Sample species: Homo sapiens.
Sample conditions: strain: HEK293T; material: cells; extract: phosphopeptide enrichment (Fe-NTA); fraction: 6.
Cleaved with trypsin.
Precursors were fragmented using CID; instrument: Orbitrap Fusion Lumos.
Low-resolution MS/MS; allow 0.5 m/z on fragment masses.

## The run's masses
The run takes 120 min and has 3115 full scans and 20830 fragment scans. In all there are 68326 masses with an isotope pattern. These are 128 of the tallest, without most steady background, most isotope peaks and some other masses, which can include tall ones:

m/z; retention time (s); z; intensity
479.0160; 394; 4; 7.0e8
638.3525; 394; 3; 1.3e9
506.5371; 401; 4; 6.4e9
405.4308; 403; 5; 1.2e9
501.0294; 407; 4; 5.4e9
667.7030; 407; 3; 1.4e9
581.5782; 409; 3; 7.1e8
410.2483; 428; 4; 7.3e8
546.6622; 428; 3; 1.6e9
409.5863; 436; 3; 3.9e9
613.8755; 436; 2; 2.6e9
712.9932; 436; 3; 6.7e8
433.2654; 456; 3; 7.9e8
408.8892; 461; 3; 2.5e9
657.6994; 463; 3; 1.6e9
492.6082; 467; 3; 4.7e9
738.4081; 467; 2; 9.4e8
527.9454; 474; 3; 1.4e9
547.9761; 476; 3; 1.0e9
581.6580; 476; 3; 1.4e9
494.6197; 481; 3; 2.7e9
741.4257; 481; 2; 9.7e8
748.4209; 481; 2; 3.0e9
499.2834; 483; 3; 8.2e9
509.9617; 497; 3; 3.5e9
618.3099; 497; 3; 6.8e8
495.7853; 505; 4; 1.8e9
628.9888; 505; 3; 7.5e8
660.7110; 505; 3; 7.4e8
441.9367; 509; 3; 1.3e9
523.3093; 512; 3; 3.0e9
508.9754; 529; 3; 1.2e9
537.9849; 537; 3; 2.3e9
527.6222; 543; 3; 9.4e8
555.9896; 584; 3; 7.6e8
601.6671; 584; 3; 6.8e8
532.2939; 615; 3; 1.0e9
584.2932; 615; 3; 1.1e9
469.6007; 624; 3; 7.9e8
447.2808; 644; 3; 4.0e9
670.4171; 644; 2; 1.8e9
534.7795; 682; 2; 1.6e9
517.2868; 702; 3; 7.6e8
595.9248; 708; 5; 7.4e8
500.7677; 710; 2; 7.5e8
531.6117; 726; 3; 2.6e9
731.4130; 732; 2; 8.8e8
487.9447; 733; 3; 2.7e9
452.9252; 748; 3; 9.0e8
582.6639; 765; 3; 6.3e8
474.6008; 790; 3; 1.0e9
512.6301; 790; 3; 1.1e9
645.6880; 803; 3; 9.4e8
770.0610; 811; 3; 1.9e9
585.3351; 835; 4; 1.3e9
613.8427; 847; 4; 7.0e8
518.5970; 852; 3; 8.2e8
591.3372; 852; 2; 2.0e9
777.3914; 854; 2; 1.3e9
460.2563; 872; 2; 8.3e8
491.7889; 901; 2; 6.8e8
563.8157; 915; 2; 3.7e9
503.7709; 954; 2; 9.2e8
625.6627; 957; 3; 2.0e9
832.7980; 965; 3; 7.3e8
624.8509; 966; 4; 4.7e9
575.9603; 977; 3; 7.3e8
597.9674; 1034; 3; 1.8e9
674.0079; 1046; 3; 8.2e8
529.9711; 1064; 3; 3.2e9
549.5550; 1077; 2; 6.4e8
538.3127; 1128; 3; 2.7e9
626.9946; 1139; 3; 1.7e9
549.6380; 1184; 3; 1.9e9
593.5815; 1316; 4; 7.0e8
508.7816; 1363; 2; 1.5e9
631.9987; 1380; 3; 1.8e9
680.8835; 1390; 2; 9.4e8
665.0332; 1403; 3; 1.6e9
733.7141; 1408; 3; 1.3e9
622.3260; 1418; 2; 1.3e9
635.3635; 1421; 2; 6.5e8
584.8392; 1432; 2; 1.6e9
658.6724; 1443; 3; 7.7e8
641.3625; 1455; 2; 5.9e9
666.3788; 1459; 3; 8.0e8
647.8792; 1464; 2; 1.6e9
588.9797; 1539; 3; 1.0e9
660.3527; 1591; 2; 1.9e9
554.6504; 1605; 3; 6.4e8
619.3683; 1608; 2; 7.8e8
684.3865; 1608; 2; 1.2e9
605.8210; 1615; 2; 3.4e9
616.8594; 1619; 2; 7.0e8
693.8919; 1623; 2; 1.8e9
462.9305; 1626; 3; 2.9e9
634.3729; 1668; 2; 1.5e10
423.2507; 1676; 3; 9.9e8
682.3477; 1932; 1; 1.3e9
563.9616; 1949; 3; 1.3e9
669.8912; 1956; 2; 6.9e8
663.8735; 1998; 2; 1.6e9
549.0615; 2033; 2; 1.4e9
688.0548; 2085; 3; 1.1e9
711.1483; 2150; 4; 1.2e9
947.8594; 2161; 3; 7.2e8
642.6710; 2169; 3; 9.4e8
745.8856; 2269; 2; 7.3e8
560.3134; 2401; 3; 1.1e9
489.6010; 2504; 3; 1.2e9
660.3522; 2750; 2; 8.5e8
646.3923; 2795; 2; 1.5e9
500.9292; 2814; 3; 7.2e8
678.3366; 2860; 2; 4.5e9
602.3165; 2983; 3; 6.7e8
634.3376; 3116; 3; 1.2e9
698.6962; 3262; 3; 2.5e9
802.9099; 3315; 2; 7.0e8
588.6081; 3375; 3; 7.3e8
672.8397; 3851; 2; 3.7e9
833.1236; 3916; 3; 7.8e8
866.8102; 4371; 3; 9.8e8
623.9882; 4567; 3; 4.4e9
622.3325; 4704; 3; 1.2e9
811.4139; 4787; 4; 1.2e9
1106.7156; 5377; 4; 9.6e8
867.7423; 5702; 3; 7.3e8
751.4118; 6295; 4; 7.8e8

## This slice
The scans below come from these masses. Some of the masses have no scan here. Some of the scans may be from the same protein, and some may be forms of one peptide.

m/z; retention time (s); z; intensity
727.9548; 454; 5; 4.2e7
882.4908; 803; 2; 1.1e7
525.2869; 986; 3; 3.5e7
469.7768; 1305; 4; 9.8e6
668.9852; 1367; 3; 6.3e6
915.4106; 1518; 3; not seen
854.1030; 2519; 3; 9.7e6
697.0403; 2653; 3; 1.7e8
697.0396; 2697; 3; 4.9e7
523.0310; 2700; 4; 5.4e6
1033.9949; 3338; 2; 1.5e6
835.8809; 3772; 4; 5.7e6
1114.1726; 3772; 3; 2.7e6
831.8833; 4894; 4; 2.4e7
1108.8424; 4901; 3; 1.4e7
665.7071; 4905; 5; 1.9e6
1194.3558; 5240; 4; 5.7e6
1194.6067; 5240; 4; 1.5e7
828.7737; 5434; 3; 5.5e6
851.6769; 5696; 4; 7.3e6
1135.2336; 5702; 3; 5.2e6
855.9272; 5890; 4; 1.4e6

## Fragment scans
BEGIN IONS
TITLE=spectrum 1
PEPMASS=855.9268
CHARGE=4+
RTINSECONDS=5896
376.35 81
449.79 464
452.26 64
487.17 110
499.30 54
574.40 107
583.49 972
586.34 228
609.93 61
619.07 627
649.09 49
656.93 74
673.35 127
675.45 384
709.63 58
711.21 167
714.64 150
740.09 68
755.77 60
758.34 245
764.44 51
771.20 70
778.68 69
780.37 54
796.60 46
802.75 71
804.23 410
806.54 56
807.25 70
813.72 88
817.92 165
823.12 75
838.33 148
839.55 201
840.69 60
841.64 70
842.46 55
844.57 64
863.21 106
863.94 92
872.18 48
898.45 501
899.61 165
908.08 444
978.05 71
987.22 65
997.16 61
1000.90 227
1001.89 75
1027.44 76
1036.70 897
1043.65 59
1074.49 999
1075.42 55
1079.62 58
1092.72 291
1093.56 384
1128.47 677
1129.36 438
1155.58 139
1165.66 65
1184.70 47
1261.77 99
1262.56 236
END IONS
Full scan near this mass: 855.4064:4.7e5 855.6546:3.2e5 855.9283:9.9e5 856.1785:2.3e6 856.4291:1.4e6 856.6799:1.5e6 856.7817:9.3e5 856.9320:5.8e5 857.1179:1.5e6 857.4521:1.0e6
Peak annotations: y1 (376.35), y3 (586.34), y4 (673.35), y6 (898.45), y6^2+ (449.79), y7^2+ (499.30), y9 (1165.66), y9^2+ (583.49), y10^2+ (619.07), y11^2+ (675.45), y12^2+ (711.21), y13^2+ (804.23), y14^2+ (839.55), y17^2+ (997.16), b15^2+ (908.08), b16^2+ (1000.90), b17^2+ (1036.70), b18^2+ (1092.72), b19^2+ (1128.47), b22^2+ (1262.56), b14-H2O^2+ (863.21), b17-H2O^2+ (1027.44), b19-H3PO4^2+ (1079.62), b23-H3PO4^2+ (1261.77), y6 iso1 (899.61)
ID: [+229.1629]-SGEVDATS[+79.9663]DQEESVAWALAPAVPQSPLK[+229.1629]
Match probability: 0.45
Runners-up: [+229.1629]-SGEVDAT[+79.9663]SDQEESVAWALAPAVPQSPLK[+229.1629] (0.35); [+229.1629]-S[+79.9663]GEVDATSDQEESVAWALAPAVPQSPLK[+229.1629] (0.05)
Protein: Holliday junction recognition protein (HJURP, Q8NCD3)

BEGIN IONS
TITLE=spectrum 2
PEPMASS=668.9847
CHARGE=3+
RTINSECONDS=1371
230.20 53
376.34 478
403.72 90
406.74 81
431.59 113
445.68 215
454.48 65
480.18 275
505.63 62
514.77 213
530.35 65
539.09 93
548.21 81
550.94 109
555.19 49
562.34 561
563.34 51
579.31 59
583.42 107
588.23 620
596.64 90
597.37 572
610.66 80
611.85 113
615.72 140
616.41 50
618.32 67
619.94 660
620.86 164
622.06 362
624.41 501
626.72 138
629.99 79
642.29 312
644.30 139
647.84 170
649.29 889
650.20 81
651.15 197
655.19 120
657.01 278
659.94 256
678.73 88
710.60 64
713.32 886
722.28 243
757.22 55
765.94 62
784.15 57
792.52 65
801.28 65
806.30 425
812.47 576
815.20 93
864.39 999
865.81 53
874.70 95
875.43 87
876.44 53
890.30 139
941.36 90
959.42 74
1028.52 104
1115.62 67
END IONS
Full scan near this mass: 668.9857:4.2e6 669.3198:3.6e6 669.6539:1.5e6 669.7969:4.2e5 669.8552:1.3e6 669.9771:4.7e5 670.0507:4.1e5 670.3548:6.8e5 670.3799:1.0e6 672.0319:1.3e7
Peak annotations: y1 (376.34), y2 (562.34), y3 (649.29), y4 (812.47), y4^2+ (406.74), y5 (941.36), y6 (1028.52), y6^2+ (514.77), y7 (1115.62), y9^2+ (642.29), b2 (454.48), b3 (555.19), b6 (890.30), b6^2+ (445.68), b9^2+ (597.37), b10^2+ (678.73), b12^2+ (815.20), b4-H3PO4 (624.41), b5-H2O (801.28), b6-H3PO4 (792.52), b7-H2O (959.42), b7-H2O^2+ (480.18), b9-H3PO4^2+ (548.21), b9-H2O^2+ (588.23), b10-H3PO4^2+ (629.99), b11-H2O^2+ (713.32), b12-H2O^2+ (806.30), b4 or b11^2+ (722.28), y2 iso1 (563.34), y3 iso1 (650.20)
ID: [+229.1629]-HSTS[+79.9663]PASSEYSWK[+229.1629]
Match probability: 0.60
Runners-up: [+229.1629]-HS[+79.9663]TSPASSEYSWK[+229.1629] (0.25); [+229.1629]-HST[+79.9663]SPASSEYSWK[+229.1629] (0.10)
Protein: Tetratricopeptide repeat protein 14 (TTC14, Q96N46)

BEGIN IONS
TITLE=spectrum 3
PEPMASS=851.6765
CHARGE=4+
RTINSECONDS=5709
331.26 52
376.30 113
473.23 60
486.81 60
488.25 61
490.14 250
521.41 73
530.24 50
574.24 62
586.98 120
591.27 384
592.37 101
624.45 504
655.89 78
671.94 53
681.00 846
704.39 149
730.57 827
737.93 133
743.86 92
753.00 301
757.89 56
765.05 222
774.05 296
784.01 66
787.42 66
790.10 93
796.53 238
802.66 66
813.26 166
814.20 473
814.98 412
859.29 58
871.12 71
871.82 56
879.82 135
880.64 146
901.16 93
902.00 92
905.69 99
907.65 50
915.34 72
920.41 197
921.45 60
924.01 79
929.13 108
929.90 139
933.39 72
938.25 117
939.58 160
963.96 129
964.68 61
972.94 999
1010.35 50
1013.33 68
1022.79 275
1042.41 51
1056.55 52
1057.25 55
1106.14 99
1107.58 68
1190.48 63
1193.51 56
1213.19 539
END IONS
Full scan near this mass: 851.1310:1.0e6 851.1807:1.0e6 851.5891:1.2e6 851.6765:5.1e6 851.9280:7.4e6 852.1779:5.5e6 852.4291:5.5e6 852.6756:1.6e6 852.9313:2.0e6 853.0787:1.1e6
Peak annotations: y1 (376.30), y2 (490.14), y3 (591.27), y4 (704.39), y6 (920.41), y12^2+ (753.00), y14^2+ (879.82), y15^2+ (929.90), y16^2+ (972.94), y17^2+ (1022.79), y19^2+ (1107.58), b1 (331.26), b7 (859.29), b10 (1190.48), b11^2+ (624.45), b12^2+ (681.00), b14^2+ (774.05), b19^2+ (1056.55), b20^2+ (1106.14), y2-NH3 (473.23), y3-NH3 (574.24), y13-H3PO4^2+ (787.42), y15-H3PO4^2+ (880.64), y16-H3PO4^2+ (924.01), y16-H2O^2+ (963.96), b14-H2O^2+ (765.05), y3 iso1 (592.37), y6 iso1 (921.45)
ID: [+229.1629]-TPGESSAISMGIVSVSS[+79.9663]PDVSSVSELTNK[+229.1629]
Match probability: 0.80
Runners-up: [+229.1629]-TPGESSAISMGIVSVS[+79.9663]SPDVSSVSELTNK[+229.1629] (0.15)
Protein: E3 ubiquitin-protein ligase HECTD1 (HECTD1, Q9ULT8)

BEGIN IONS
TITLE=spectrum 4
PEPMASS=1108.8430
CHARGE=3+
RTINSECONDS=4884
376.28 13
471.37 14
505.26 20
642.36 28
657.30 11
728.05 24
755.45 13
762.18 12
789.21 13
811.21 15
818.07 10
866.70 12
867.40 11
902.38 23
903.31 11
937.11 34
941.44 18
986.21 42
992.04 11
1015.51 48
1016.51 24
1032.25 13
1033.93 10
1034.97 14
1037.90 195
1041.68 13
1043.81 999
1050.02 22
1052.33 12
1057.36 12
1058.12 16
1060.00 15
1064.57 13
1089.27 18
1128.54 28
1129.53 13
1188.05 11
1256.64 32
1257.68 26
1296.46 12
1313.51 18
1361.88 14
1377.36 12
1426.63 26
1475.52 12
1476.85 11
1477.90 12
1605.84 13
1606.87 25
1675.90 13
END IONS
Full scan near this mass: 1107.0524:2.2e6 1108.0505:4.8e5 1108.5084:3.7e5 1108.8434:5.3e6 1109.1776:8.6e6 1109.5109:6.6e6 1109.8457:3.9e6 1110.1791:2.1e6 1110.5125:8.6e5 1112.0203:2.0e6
Peak annotations: y3 (642.36), b7 (902.38), b8 (1015.51), b9 (1128.54), b10 (1256.64), y11-H3PO4^2+ (728.05), y15-H3PO4^2+ (986.21), y16-H3PO4^2+ (1050.02), b24-H3PO4^2+ (1426.63), b7 iso1 (903.31), b8 iso1 (1016.51), b9 iso1 (1129.53), b10 iso1 (1257.68)
ID: [+229.1629]-VQSGMGLILQGYES[+79.9663]GS[+79.9663]EEEGEIHEK[+229.1629]
Match probability: 0.98
Protein: Serine/threonine-protein kinase PRP4 homolog (PRP4K, Q13523)

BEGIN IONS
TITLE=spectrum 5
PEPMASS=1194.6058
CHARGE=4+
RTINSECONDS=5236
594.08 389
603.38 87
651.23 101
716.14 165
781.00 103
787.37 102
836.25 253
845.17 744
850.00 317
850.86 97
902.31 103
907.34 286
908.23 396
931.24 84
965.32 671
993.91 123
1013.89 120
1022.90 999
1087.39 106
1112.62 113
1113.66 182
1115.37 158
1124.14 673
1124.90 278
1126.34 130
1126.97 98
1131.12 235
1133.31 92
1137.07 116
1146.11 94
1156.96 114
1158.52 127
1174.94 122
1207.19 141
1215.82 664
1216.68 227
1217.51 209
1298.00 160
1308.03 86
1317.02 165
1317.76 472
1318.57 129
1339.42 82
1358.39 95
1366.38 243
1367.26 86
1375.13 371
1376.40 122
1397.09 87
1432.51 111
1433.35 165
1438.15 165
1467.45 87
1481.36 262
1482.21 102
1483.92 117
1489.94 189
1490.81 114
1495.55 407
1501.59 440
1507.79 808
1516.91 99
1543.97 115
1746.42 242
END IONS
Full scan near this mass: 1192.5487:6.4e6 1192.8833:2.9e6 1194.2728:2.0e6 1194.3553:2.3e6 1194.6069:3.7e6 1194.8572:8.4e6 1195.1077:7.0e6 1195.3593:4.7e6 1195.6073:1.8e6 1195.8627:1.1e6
Peak annotations: y3 (603.38), y8^2+ (594.08), y10^2+ (716.14), y12^2+ (845.17), y21^2+ (1366.38), y23^2+ (1481.36), b3 (787.37), b6 (1112.62), b9^2+ (850.00), b11^2+ (965.32), b12^2+ (1022.90), b16^2+ (1215.82), b21^2+ (1543.97), y17-H3PO4^2+ (1124.14), y24-H3PO4^2+ (1489.94)
ID: [+229.1629]-TVK[+229.1629]PVENK[+229.1629]DDDDSIADFLNS[+79.9663]DEEEDRVSLQNLK[+229.1629] as its M+1 isotope
Match probability: 0.75
Runners-up: [+229.1629]-TVK[+229.1629]PVENK[+229.1629]DDDDS[+79.9663]IADFLNSDEEEDRVSLQNLK[+229.1629] as its M+1 isotope (0.05); [+229.1629]-TVK[+229.1629]PVENK[+229.1629]DDDDSIADFLN[+0.9840]S[+79.9663]DEEEDRVSLQNLK[+229.1629] (0.05); [+229.1629]-TVK[+229.1629]PVENK[+229.1629]DDDDSIADFLNSDEEEDRVS[+79.9663]LQNLK[+229.1629] as its M+1 isotope (0.05)
Protein: Zinc finger HIT domain-containing protein 3 (ZNHIT3, Q15649)

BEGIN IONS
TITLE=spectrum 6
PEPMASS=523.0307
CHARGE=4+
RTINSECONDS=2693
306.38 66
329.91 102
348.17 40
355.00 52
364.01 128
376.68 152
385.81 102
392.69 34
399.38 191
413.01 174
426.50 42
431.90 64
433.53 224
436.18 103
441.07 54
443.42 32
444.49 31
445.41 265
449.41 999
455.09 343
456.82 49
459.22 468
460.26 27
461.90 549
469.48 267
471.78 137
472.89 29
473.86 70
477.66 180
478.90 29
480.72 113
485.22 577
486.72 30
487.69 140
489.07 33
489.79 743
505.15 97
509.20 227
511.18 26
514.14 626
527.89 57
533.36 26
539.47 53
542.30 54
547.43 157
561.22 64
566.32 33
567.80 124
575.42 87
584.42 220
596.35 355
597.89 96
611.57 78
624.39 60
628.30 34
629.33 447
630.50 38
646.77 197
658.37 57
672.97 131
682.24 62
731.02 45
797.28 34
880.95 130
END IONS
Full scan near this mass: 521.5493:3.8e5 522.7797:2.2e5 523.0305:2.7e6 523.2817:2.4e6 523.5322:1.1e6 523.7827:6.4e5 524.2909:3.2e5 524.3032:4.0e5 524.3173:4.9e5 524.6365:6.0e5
Peak annotations: y2 (433.53), y4 (658.37), y4^2+ (329.91), y6^2+ (461.90), y8^2+ (567.80), y9^2+ (596.35), y12^2+ (731.02), b4 (542.30), b5 (629.33), b10^2+ (527.89), b11^2+ (584.42), y9-H3PO4^2+ (547.43), b11-H2O^2+ (575.42), b9-H2O^2+ or y7-H3PO4^2+ (469.48), b5 iso1 (630.50)
ID: [+229.1629]-GAPSSPATGVLPS[+79.9663]PQGK[+229.1629]
Match probability: 0.95
Protein: Nucleoporin NUP188 (NUP188, Q5SRE5)

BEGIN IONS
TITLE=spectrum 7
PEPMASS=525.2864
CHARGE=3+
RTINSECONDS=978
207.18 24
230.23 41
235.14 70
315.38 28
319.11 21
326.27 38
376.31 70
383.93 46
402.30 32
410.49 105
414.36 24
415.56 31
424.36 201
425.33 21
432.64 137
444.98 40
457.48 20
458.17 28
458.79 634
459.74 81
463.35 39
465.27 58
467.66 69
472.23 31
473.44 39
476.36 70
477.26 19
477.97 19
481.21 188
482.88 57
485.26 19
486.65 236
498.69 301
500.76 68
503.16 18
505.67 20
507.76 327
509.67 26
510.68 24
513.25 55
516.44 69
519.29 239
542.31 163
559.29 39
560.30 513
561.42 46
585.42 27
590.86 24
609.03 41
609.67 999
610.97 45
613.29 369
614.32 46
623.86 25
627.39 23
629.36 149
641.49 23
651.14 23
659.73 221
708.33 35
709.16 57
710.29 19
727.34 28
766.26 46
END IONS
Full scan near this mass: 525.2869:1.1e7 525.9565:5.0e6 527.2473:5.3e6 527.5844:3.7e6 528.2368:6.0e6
Peak annotations: y1 (376.31), y2 (463.35), y3 (560.30), y4 (727.34), y5^2+ (432.64), y6^2+ (481.21), b2 (414.36), b3 (542.31), b4 (613.29), b6^2+ (424.36), b7^2+ (507.76), y4-H3PO4 (629.36), b7-H3PO4^2+ (458.79), b7-H2O^2+ (498.69), precursor-H2O^3+ (519.29), y3 iso1 (561.42), b4 iso1 (614.32)
ID: [+229.1629]-ALQAPHS[+79.9663]PSK[+229.1629]
Match probability: 0.99
Protein: Pre-B-cell leukemia transcription factor-interacting protein 1 (PBXIP1, Q96AQ6)

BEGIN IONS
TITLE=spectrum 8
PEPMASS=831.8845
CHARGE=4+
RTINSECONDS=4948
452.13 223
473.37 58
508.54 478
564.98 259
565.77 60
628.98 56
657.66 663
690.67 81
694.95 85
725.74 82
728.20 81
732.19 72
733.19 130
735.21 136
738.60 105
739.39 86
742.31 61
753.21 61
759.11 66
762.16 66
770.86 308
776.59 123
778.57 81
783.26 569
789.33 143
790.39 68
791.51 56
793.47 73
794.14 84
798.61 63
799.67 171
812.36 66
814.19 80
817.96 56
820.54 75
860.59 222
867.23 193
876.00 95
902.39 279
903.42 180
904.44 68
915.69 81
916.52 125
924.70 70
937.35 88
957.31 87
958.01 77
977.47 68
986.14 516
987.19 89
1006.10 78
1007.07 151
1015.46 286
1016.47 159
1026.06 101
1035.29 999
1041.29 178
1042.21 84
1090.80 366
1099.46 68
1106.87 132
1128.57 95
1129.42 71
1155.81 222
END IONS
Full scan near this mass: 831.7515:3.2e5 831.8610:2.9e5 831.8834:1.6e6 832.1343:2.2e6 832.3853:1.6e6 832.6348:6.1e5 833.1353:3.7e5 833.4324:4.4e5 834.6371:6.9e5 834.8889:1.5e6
Same neutral mass as scan 4, in a different charge state. Shared peaks include that scan's b7, b8 and b9.
Peak annotations: y12^2+ (860.59), y13^2+ (924.70), y15^2+ (1035.29), y16^3+ (733.19), y17^2+ (1155.81), y17^3+ (770.86), b5 (732.19), b6 (789.33), b7 (902.39), b8 (1015.46), b9 (1128.57), y15-H3PO4^2+ (986.14), y15-H3PO4^3+ or b11^2+ (657.66), b15^2+ or y13-H2O^2+ (915.69), b6 iso1 (790.39), b7 iso1 (903.42), b8 iso1 (1016.47), b9 iso1 (1129.42)
ID: [+229.1629]-VQSGMGLILQGYES[+79.9663]GS[+79.9663]EEEGEIHEK[+229.1629]
Match probability: 0.80
Runners-up: [+229.1629]-VQSGMGLILQGY[+79.9663]ESGS[+79.9663]EEEGEIHEK[+229.1629] (0.05)
Protein: Serine/threonine-protein kinase PRP4 homolog (PRP4K, Q13523)

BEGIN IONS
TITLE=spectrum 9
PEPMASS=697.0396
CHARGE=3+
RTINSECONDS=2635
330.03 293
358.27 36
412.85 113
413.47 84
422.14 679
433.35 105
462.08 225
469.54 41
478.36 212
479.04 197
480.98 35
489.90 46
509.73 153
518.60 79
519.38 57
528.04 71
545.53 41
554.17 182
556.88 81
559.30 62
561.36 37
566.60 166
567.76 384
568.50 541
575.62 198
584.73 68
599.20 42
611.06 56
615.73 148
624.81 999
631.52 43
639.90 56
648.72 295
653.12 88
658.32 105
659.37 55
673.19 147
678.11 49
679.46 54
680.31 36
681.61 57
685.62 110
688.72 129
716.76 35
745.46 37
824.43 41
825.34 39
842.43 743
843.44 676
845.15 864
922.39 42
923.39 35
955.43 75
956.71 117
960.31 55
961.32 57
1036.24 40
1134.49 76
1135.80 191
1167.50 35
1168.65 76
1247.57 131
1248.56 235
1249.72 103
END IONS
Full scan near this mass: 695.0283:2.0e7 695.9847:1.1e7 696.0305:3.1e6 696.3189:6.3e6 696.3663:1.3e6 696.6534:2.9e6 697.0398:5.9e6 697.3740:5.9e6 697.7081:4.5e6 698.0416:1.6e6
Peak annotations: y2 (433.35), y3 (561.36), y4 (658.32), y5 (745.46), y6 (842.43), y6^2+ (422.14), y7^2+ (478.36), y8^2+ (528.04), b8^2+ (489.90), b10 (1134.49), b10^2+ (567.76), b11 (1247.57), b11^2+ (624.81), b12^2+ (673.19), y6-H2O (824.43), b11-H3PO4^2+ (575.62), y4^2+ or a2 (330.03), y4 iso1 (659.37)
ID: [+229.1629]-GAPSS[+79.9663]PATGVLPSPQGK[+229.1629]
Match probability: 0.70
Runners-up: [+229.1629]-GAPS[+79.9663]SPATGVLPSPQGK[+229.1629] (0.25)
Protein: Nucleoporin NUP188 (NUP188, Q5SRE5)

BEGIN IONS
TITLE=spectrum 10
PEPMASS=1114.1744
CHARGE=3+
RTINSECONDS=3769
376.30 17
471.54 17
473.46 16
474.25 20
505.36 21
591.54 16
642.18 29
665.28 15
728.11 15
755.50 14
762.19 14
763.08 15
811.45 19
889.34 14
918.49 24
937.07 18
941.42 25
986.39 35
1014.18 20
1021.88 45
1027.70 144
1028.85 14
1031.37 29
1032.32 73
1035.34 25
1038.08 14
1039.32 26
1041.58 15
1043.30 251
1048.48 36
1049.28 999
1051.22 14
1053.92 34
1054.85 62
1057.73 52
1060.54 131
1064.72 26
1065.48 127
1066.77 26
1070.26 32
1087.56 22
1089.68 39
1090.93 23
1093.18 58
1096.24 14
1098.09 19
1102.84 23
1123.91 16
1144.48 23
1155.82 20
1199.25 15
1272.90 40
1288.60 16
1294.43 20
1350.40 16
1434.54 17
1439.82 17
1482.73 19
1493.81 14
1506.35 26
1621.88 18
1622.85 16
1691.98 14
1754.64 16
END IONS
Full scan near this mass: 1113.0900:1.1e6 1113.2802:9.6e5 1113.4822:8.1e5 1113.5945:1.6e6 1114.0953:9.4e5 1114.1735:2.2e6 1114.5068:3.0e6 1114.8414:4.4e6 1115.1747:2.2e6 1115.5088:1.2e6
Compared with scan 4, the neutral mass is about 15.99 Da heavier. Recurring here: that scan's y3. Moved by the same mass: scan 4's b7 to 918.49, b8 to 1031.37, b9 to 1144.48.
Peak annotations: y2 (505.36), y3 (642.18), y6 (941.42), y7 (1070.26), y15^2+ (1035.34), y24^2+ (1506.35), b7 (918.49), b8 (1031.37), b9 (1144.48)
ID: [+229.1629]-VQSGM[+15.9949]GLILQGYES[+79.9663]GS[+79.9663]EEEGEIHEK[+229.1629]
Match probability: 0.95
Protein: Serine/threonine-protein kinase PRP4 homolog (PRP4K, Q13523)

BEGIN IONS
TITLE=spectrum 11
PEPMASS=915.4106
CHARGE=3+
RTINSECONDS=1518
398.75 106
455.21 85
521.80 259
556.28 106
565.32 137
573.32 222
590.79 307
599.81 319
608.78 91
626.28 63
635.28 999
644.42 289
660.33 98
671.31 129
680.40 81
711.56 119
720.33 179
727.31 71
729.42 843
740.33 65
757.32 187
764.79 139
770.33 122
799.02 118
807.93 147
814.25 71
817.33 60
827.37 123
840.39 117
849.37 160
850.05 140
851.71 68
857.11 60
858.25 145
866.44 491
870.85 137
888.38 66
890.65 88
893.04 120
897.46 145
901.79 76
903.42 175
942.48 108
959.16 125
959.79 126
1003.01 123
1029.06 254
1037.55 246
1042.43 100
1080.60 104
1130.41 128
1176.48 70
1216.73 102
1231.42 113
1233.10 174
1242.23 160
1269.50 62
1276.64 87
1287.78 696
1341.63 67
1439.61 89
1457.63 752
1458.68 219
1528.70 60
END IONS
Peak annotations: y5 (573.32), y6 (740.33), y7 (827.37), y8 (942.48), y10 (1130.41), y11 (1231.42), y13 (1457.63), y14 (1528.70), y14^2+ (764.79), y16^2+ (851.71), b5 (727.31), b6 (814.25), b8 (1042.43), b8^2+ (521.80), b9^2+ (565.32), b10 (1216.73), b10^2+ (608.78), b11 (1287.78), b11^2+ (644.42), b13^2+ (757.32), b14^2+ (807.93), b15^2+ (858.25), b16^2+ (901.79), b17^2+ (959.79), b18^2+ (1003.01), b22^2+ (1242.23), y13-H2O^2+ (720.33), b11-H2O (1269.50), b14-H2O^2+ (799.02), b15-H2O^2+ (849.37), b16-H2O^2+ (893.04), b19-H3PO4^2+ (1037.55), b21-H2O^2+ (1176.48), b22-H2O^2+ (1233.10), b23-H2O^2+ (1276.64), y5-NH3 or b9-H2O^2+ (556.28), y13^2+ or y7-H3PO4 (729.42), y13 iso1 (1458.68)
ID: [+229.1629]-HTGMASIDSSAPETTSDSS[+79.9663]PTLSR
Match probability: 0.85
Runners-up: [+229.1629]-HTGMASIDSSAPETTSDS[+79.9663]SPTLSR (0.10)
Protein: Zinc finger SWIM domain-containing protein 8 (ZSWIM8, A7E2V4)

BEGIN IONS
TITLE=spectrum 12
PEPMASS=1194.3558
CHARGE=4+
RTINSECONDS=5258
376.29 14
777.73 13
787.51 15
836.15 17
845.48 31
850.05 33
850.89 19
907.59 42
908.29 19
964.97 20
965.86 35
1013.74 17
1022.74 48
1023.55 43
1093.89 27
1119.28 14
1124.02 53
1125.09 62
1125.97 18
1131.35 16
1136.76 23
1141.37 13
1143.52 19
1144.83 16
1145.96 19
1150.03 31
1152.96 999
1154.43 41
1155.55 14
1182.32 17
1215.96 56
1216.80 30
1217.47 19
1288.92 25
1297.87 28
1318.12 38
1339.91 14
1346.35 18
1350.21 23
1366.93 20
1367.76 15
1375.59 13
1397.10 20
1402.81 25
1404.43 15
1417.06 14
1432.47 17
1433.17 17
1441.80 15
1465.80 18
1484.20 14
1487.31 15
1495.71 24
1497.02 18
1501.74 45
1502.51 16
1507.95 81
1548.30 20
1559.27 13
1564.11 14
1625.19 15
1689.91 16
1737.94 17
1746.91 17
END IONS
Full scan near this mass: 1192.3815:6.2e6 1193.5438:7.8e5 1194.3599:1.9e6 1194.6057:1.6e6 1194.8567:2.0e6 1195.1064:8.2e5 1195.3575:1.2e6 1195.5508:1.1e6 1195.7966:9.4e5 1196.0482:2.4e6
Peak annotations: y29^3+ (1297.87), b9^2+ (850.05), b10^2+ (907.59), b12^2+ (1022.74), b19^2+ (1402.81), y17-H3PO4^2+ (1124.02)
ID: [+229.1629]-TVK[+229.1629]PVENK[+229.1629]DDDDSIADFLNSDEEEDRVS[+79.9663]LQNLK[+229.1629]
Match probability: 0.45
Runners-up: [+229.1629]-TVK[+229.1629]PVENK[+229.1629]DDDDSIADFLNS[+79.9663]DEEEDRVSLQNLK[+229.1629] (0.40)
Protein: Zinc finger HIT domain-containing protein 3 (ZNHIT3, Q15649)

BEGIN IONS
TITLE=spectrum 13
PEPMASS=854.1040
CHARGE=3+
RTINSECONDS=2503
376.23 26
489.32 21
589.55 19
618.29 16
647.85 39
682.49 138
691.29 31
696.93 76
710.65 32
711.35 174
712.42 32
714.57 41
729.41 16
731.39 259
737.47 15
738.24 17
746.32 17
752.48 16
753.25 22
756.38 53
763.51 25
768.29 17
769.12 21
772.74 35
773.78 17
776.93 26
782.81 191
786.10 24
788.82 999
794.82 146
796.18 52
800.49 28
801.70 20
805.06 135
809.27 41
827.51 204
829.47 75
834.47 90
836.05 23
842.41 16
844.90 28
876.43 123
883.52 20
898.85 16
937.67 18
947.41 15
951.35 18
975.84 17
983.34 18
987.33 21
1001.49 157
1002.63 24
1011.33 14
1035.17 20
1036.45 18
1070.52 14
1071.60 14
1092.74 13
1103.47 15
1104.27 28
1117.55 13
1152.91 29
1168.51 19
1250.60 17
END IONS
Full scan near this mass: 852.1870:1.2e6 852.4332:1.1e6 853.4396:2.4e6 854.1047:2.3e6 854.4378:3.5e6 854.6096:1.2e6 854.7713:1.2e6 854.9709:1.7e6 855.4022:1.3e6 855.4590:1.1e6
Peak annotations: y1 (376.23), y2 (489.32), y7 (1001.49), y9^2+ (763.51), y11^2+ (876.43), b7 (809.27), b10^2+ (696.93), y5-NH3 (800.49), y9-H3PO4^2+ (714.57), y11-H3PO4^2+ (827.51), b7-H3PO4 (711.35), b10-H3PO4^2+ (647.85), b11-H3PO4^2+ (731.39), b16-H3PO4^2+ (987.33), b7-H3PO4 iso1 (712.42), y7 iso1 (1002.63)
ID: [+229.1629]-LGAGGGS[+79.9663]PEK[+229.1629]S[+79.9663]PSAQELK[+229.1629]
Match probability: 0.95
Runners-up: [+229.1629]-LGAGGGS[+79.9663]PEK[+229.1629]SPS[+79.9663]AQELK[+229.1629] (0.05)
Protein: E3 ubiquitin-protein ligase CHIP (STUB1, Q9UNE7)

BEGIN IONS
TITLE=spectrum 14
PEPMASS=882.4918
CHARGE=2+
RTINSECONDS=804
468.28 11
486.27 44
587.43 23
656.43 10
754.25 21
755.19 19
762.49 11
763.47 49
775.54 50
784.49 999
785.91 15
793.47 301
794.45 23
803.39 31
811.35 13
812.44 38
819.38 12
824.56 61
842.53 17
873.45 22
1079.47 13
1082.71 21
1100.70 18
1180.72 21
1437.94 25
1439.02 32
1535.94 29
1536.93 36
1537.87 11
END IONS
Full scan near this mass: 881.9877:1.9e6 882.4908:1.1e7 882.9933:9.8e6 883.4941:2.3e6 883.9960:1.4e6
Peak annotations: y4 (486.27), b1 (587.43), b2 (754.25), y4-H2O (468.28), y7-H3PO4 (1079.47), b2-H3PO4 (656.43), b4-H3PO4 (1180.72), precursor-H2O^2+ (873.45)
ID: [+229.1629]-K[+229.1629]S[+79.9663]K[+229.1629]S[+79.9663]PTLR
Match probability: 0.70
Runners-up: [+229.1629]-K[+229.1629]S[+79.9663]K[+229.1629]SPT[+79.9663]LR (0.15)
Protein: Serine/threonine-protein kinase PRP4 homolog (PRP4K, Q13523)

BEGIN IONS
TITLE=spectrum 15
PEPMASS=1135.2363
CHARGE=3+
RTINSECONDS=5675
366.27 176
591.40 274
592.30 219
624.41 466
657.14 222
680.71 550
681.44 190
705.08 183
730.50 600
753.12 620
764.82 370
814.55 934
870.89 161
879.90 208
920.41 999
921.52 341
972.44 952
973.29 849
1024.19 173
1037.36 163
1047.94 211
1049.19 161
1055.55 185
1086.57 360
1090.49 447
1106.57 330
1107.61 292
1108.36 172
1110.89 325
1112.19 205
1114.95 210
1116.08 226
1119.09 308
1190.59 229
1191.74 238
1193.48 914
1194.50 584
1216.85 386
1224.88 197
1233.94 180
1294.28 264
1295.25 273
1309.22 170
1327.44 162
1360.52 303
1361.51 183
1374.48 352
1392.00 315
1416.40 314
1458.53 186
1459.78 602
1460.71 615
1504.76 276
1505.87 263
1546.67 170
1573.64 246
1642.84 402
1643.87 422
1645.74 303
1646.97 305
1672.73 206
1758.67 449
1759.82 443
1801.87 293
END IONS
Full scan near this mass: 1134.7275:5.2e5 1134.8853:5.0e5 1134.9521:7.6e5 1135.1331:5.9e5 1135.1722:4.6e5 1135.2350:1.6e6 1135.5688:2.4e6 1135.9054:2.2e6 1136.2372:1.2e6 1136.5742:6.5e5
Peak annotations: y3 (591.40), y6 (920.41), y8 (1106.57), y9 (1193.48), y12 (1504.76), y12^2+ (753.12), y14 (1758.67), y14^2+ (879.90), y21^2+ (1216.85), b8 (972.44), b10 (1190.59), b12 (1360.52), b13 (1459.78), b14 (1546.67), b15 (1645.74), y13-H3PO4 (1573.64), y14-H2O^2+ (870.89), b14-H2O^2+ (764.82), b15-H2O^2+ (814.55), b17-H3PO4 (1801.87), y6 iso1 (921.52), y9 iso1 (1194.50), b12 iso1 (1361.51), y12 iso1 (1505.87), y14 iso1 (1759.82)
ID: [+229.1629]-TPGESSAISMGIVSVSS[+79.9663]PDVSSVSELTNK[+229.1629]
Match probability: 0.70
Runners-up: [+229.1629]-TPGESSAISMGIVSVS[+79.9663]SPDVSSVSELTNK[+229.1629] (0.15); [+229.1629]-TPGESSAISMGIVS[+79.9663]VSSPDVSSVSELTNK[+229.1629] (0.05)
Protein: E3 ubiquitin-protein ligase HECTD1 (HECTD1, Q9ULT8)

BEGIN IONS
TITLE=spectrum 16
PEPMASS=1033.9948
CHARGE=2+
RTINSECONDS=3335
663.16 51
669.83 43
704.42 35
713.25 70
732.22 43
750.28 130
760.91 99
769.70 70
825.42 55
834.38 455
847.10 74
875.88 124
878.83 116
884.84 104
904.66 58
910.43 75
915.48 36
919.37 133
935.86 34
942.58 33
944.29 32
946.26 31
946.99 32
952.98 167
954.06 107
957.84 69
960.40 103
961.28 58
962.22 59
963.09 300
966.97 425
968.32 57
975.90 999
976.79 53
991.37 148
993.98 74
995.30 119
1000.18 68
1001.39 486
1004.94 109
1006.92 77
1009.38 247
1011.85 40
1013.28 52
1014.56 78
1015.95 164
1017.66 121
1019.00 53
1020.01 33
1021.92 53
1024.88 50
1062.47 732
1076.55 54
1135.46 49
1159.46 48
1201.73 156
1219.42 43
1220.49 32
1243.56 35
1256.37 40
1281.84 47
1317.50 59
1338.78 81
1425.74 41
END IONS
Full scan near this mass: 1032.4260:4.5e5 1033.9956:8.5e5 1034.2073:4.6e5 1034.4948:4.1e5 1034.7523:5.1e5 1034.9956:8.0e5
Peak annotations: y9 (1076.55), y12 (1317.50), y17^2+ (875.88), b6 (750.28), b9 (991.37), b11 (1201.73), b12 (1338.78), b13 (1425.74), b15^2+ (834.38), b17-H3PO4^2+ (919.37)
ID: [+229.1629]-SATSSSPGSPLHSLETS[+79.9663]L
Match probability: 0.80
Runners-up: [+229.1629]-SATSSSPGSPLHSLET[+79.9663]SL (0.10); [+229.1629]-SATSSSPGSPIHSLET[+79.9663]SL (0.10)
Protein: Plasma membrane calcium-transporting ATPase 1 (ATP2B1, P20020) (or a close relative)

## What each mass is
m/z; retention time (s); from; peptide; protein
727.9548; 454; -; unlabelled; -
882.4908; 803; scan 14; [+229.1629]-K[+229.1629]S[+79.9663]K[+229.1629]S[+79.9663]PTLR (site uncertain); PRP4K
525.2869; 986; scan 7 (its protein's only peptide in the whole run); [+229.1629]-ALQAPHS[+79.9663]PSK[+229.1629]; PBXIP1 (rests on one peptide)
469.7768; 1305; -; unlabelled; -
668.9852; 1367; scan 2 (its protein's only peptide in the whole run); [+229.1629]-HSTS[+79.9663]PASSEYSWK[+229.1629] (site uncertain); TTC14 (rests on one peptide)
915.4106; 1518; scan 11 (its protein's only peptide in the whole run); [+229.1629]-HTGMASIDSSAPETTSDSS[+79.9663]PTLSR (site uncertain); ZSWIM8 (rests on one peptide)
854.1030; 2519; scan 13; [+229.1629]-LGAGGGS[+79.9663]PEK[+229.1629]S[+79.9663]PSAQELK[+229.1629] (site uncertain); STUB1
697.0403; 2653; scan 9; [+229.1629]-GAPSS[+79.9663]PATGVLPSPQGK[+229.1629] (site uncertain); NUP188
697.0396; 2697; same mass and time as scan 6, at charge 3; [+229.1629]-GAPSSPATGVLPS[+79.9663]PQGK[+229.1629]; NUP188
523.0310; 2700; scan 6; [+229.1629]-GAPSSPATGVLPS[+79.9663]PQGK[+229.1629]; NUP188
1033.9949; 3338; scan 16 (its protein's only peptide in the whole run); [+229.1629]-SATSSSPGSPLHSLETS[+79.9663]L (site uncertain); ATP2B1 (or a close relative) (rests on one peptide)
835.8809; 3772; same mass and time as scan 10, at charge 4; [+229.1629]-VQSGM[+15.9949]GLILQGYES[+79.9663]GS[+79.9663]EEEGEIHEK[+229.1629]; PRP4K
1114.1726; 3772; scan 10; [+229.1629]-VQSGM[+15.9949]GLILQGYES[+79.9663]GS[+79.9663]EEEGEIHEK[+229.1629]; PRP4K
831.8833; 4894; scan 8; [+229.1629]-VQSGMGLILQGYES[+79.9663]GS[+79.9663]EEEGEIHEK[+229.1629] (site uncertain); PRP4K
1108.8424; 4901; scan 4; [+229.1629]-VQSGMGLILQGYES[+79.9663]GS[+79.9663]EEEGEIHEK[+229.1629]; PRP4K
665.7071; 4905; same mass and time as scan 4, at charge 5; [+229.1629]-VQSGMGLILQGYES[+79.9663]GS[+79.9663]EEEGEIHEK[+229.1629]; PRP4K
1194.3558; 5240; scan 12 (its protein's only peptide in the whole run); [+229.1629]-TVK[+229.1629]PVENK[+229.1629]DDDDSIADFLNSDEEEDRVS[+79.9663]LQNLK[+229.1629] (site uncertain); ZNHIT3 (rests on one peptide)
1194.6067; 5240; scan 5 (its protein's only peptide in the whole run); [+229.1629]-TVK[+229.1629]PVENK[+229.1629]DDDDSIADFLNS[+79.9663]DEEEDRVSLQNLK[+229.1629] as its M+1 isotope (modification uncertain); ZNHIT3 (rests on one peptide)
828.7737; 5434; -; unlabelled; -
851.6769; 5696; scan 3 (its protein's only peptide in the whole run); [+229.1629]-TPGESSAISMGIVSVSS[+79.9663]PDVSSVSELTNK[+229.1629] (site uncertain); HECTD1 (rests on one peptide)
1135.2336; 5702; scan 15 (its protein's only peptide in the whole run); [+229.1629]-TPGESSAISMGIVSVSS[+79.9663]PDVSSVSELTNK[+229.1629] (site uncertain); HECTD1 (rests on one peptide)
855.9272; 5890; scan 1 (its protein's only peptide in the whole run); [+229.1629]-SGEVDATS[+79.9663]DQEESVAWALAPAVPQSPLK[+229.1629] (site uncertain); HJURP (rests on one peptide)

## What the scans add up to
- Scans 4, 8, 10 and 14: 2 peptides of Serine/threonine-protein kinase PRP4 homolog (PRP4K, Q13523). These scans cover residues 129-153 and 238-245 of its 1007 residues.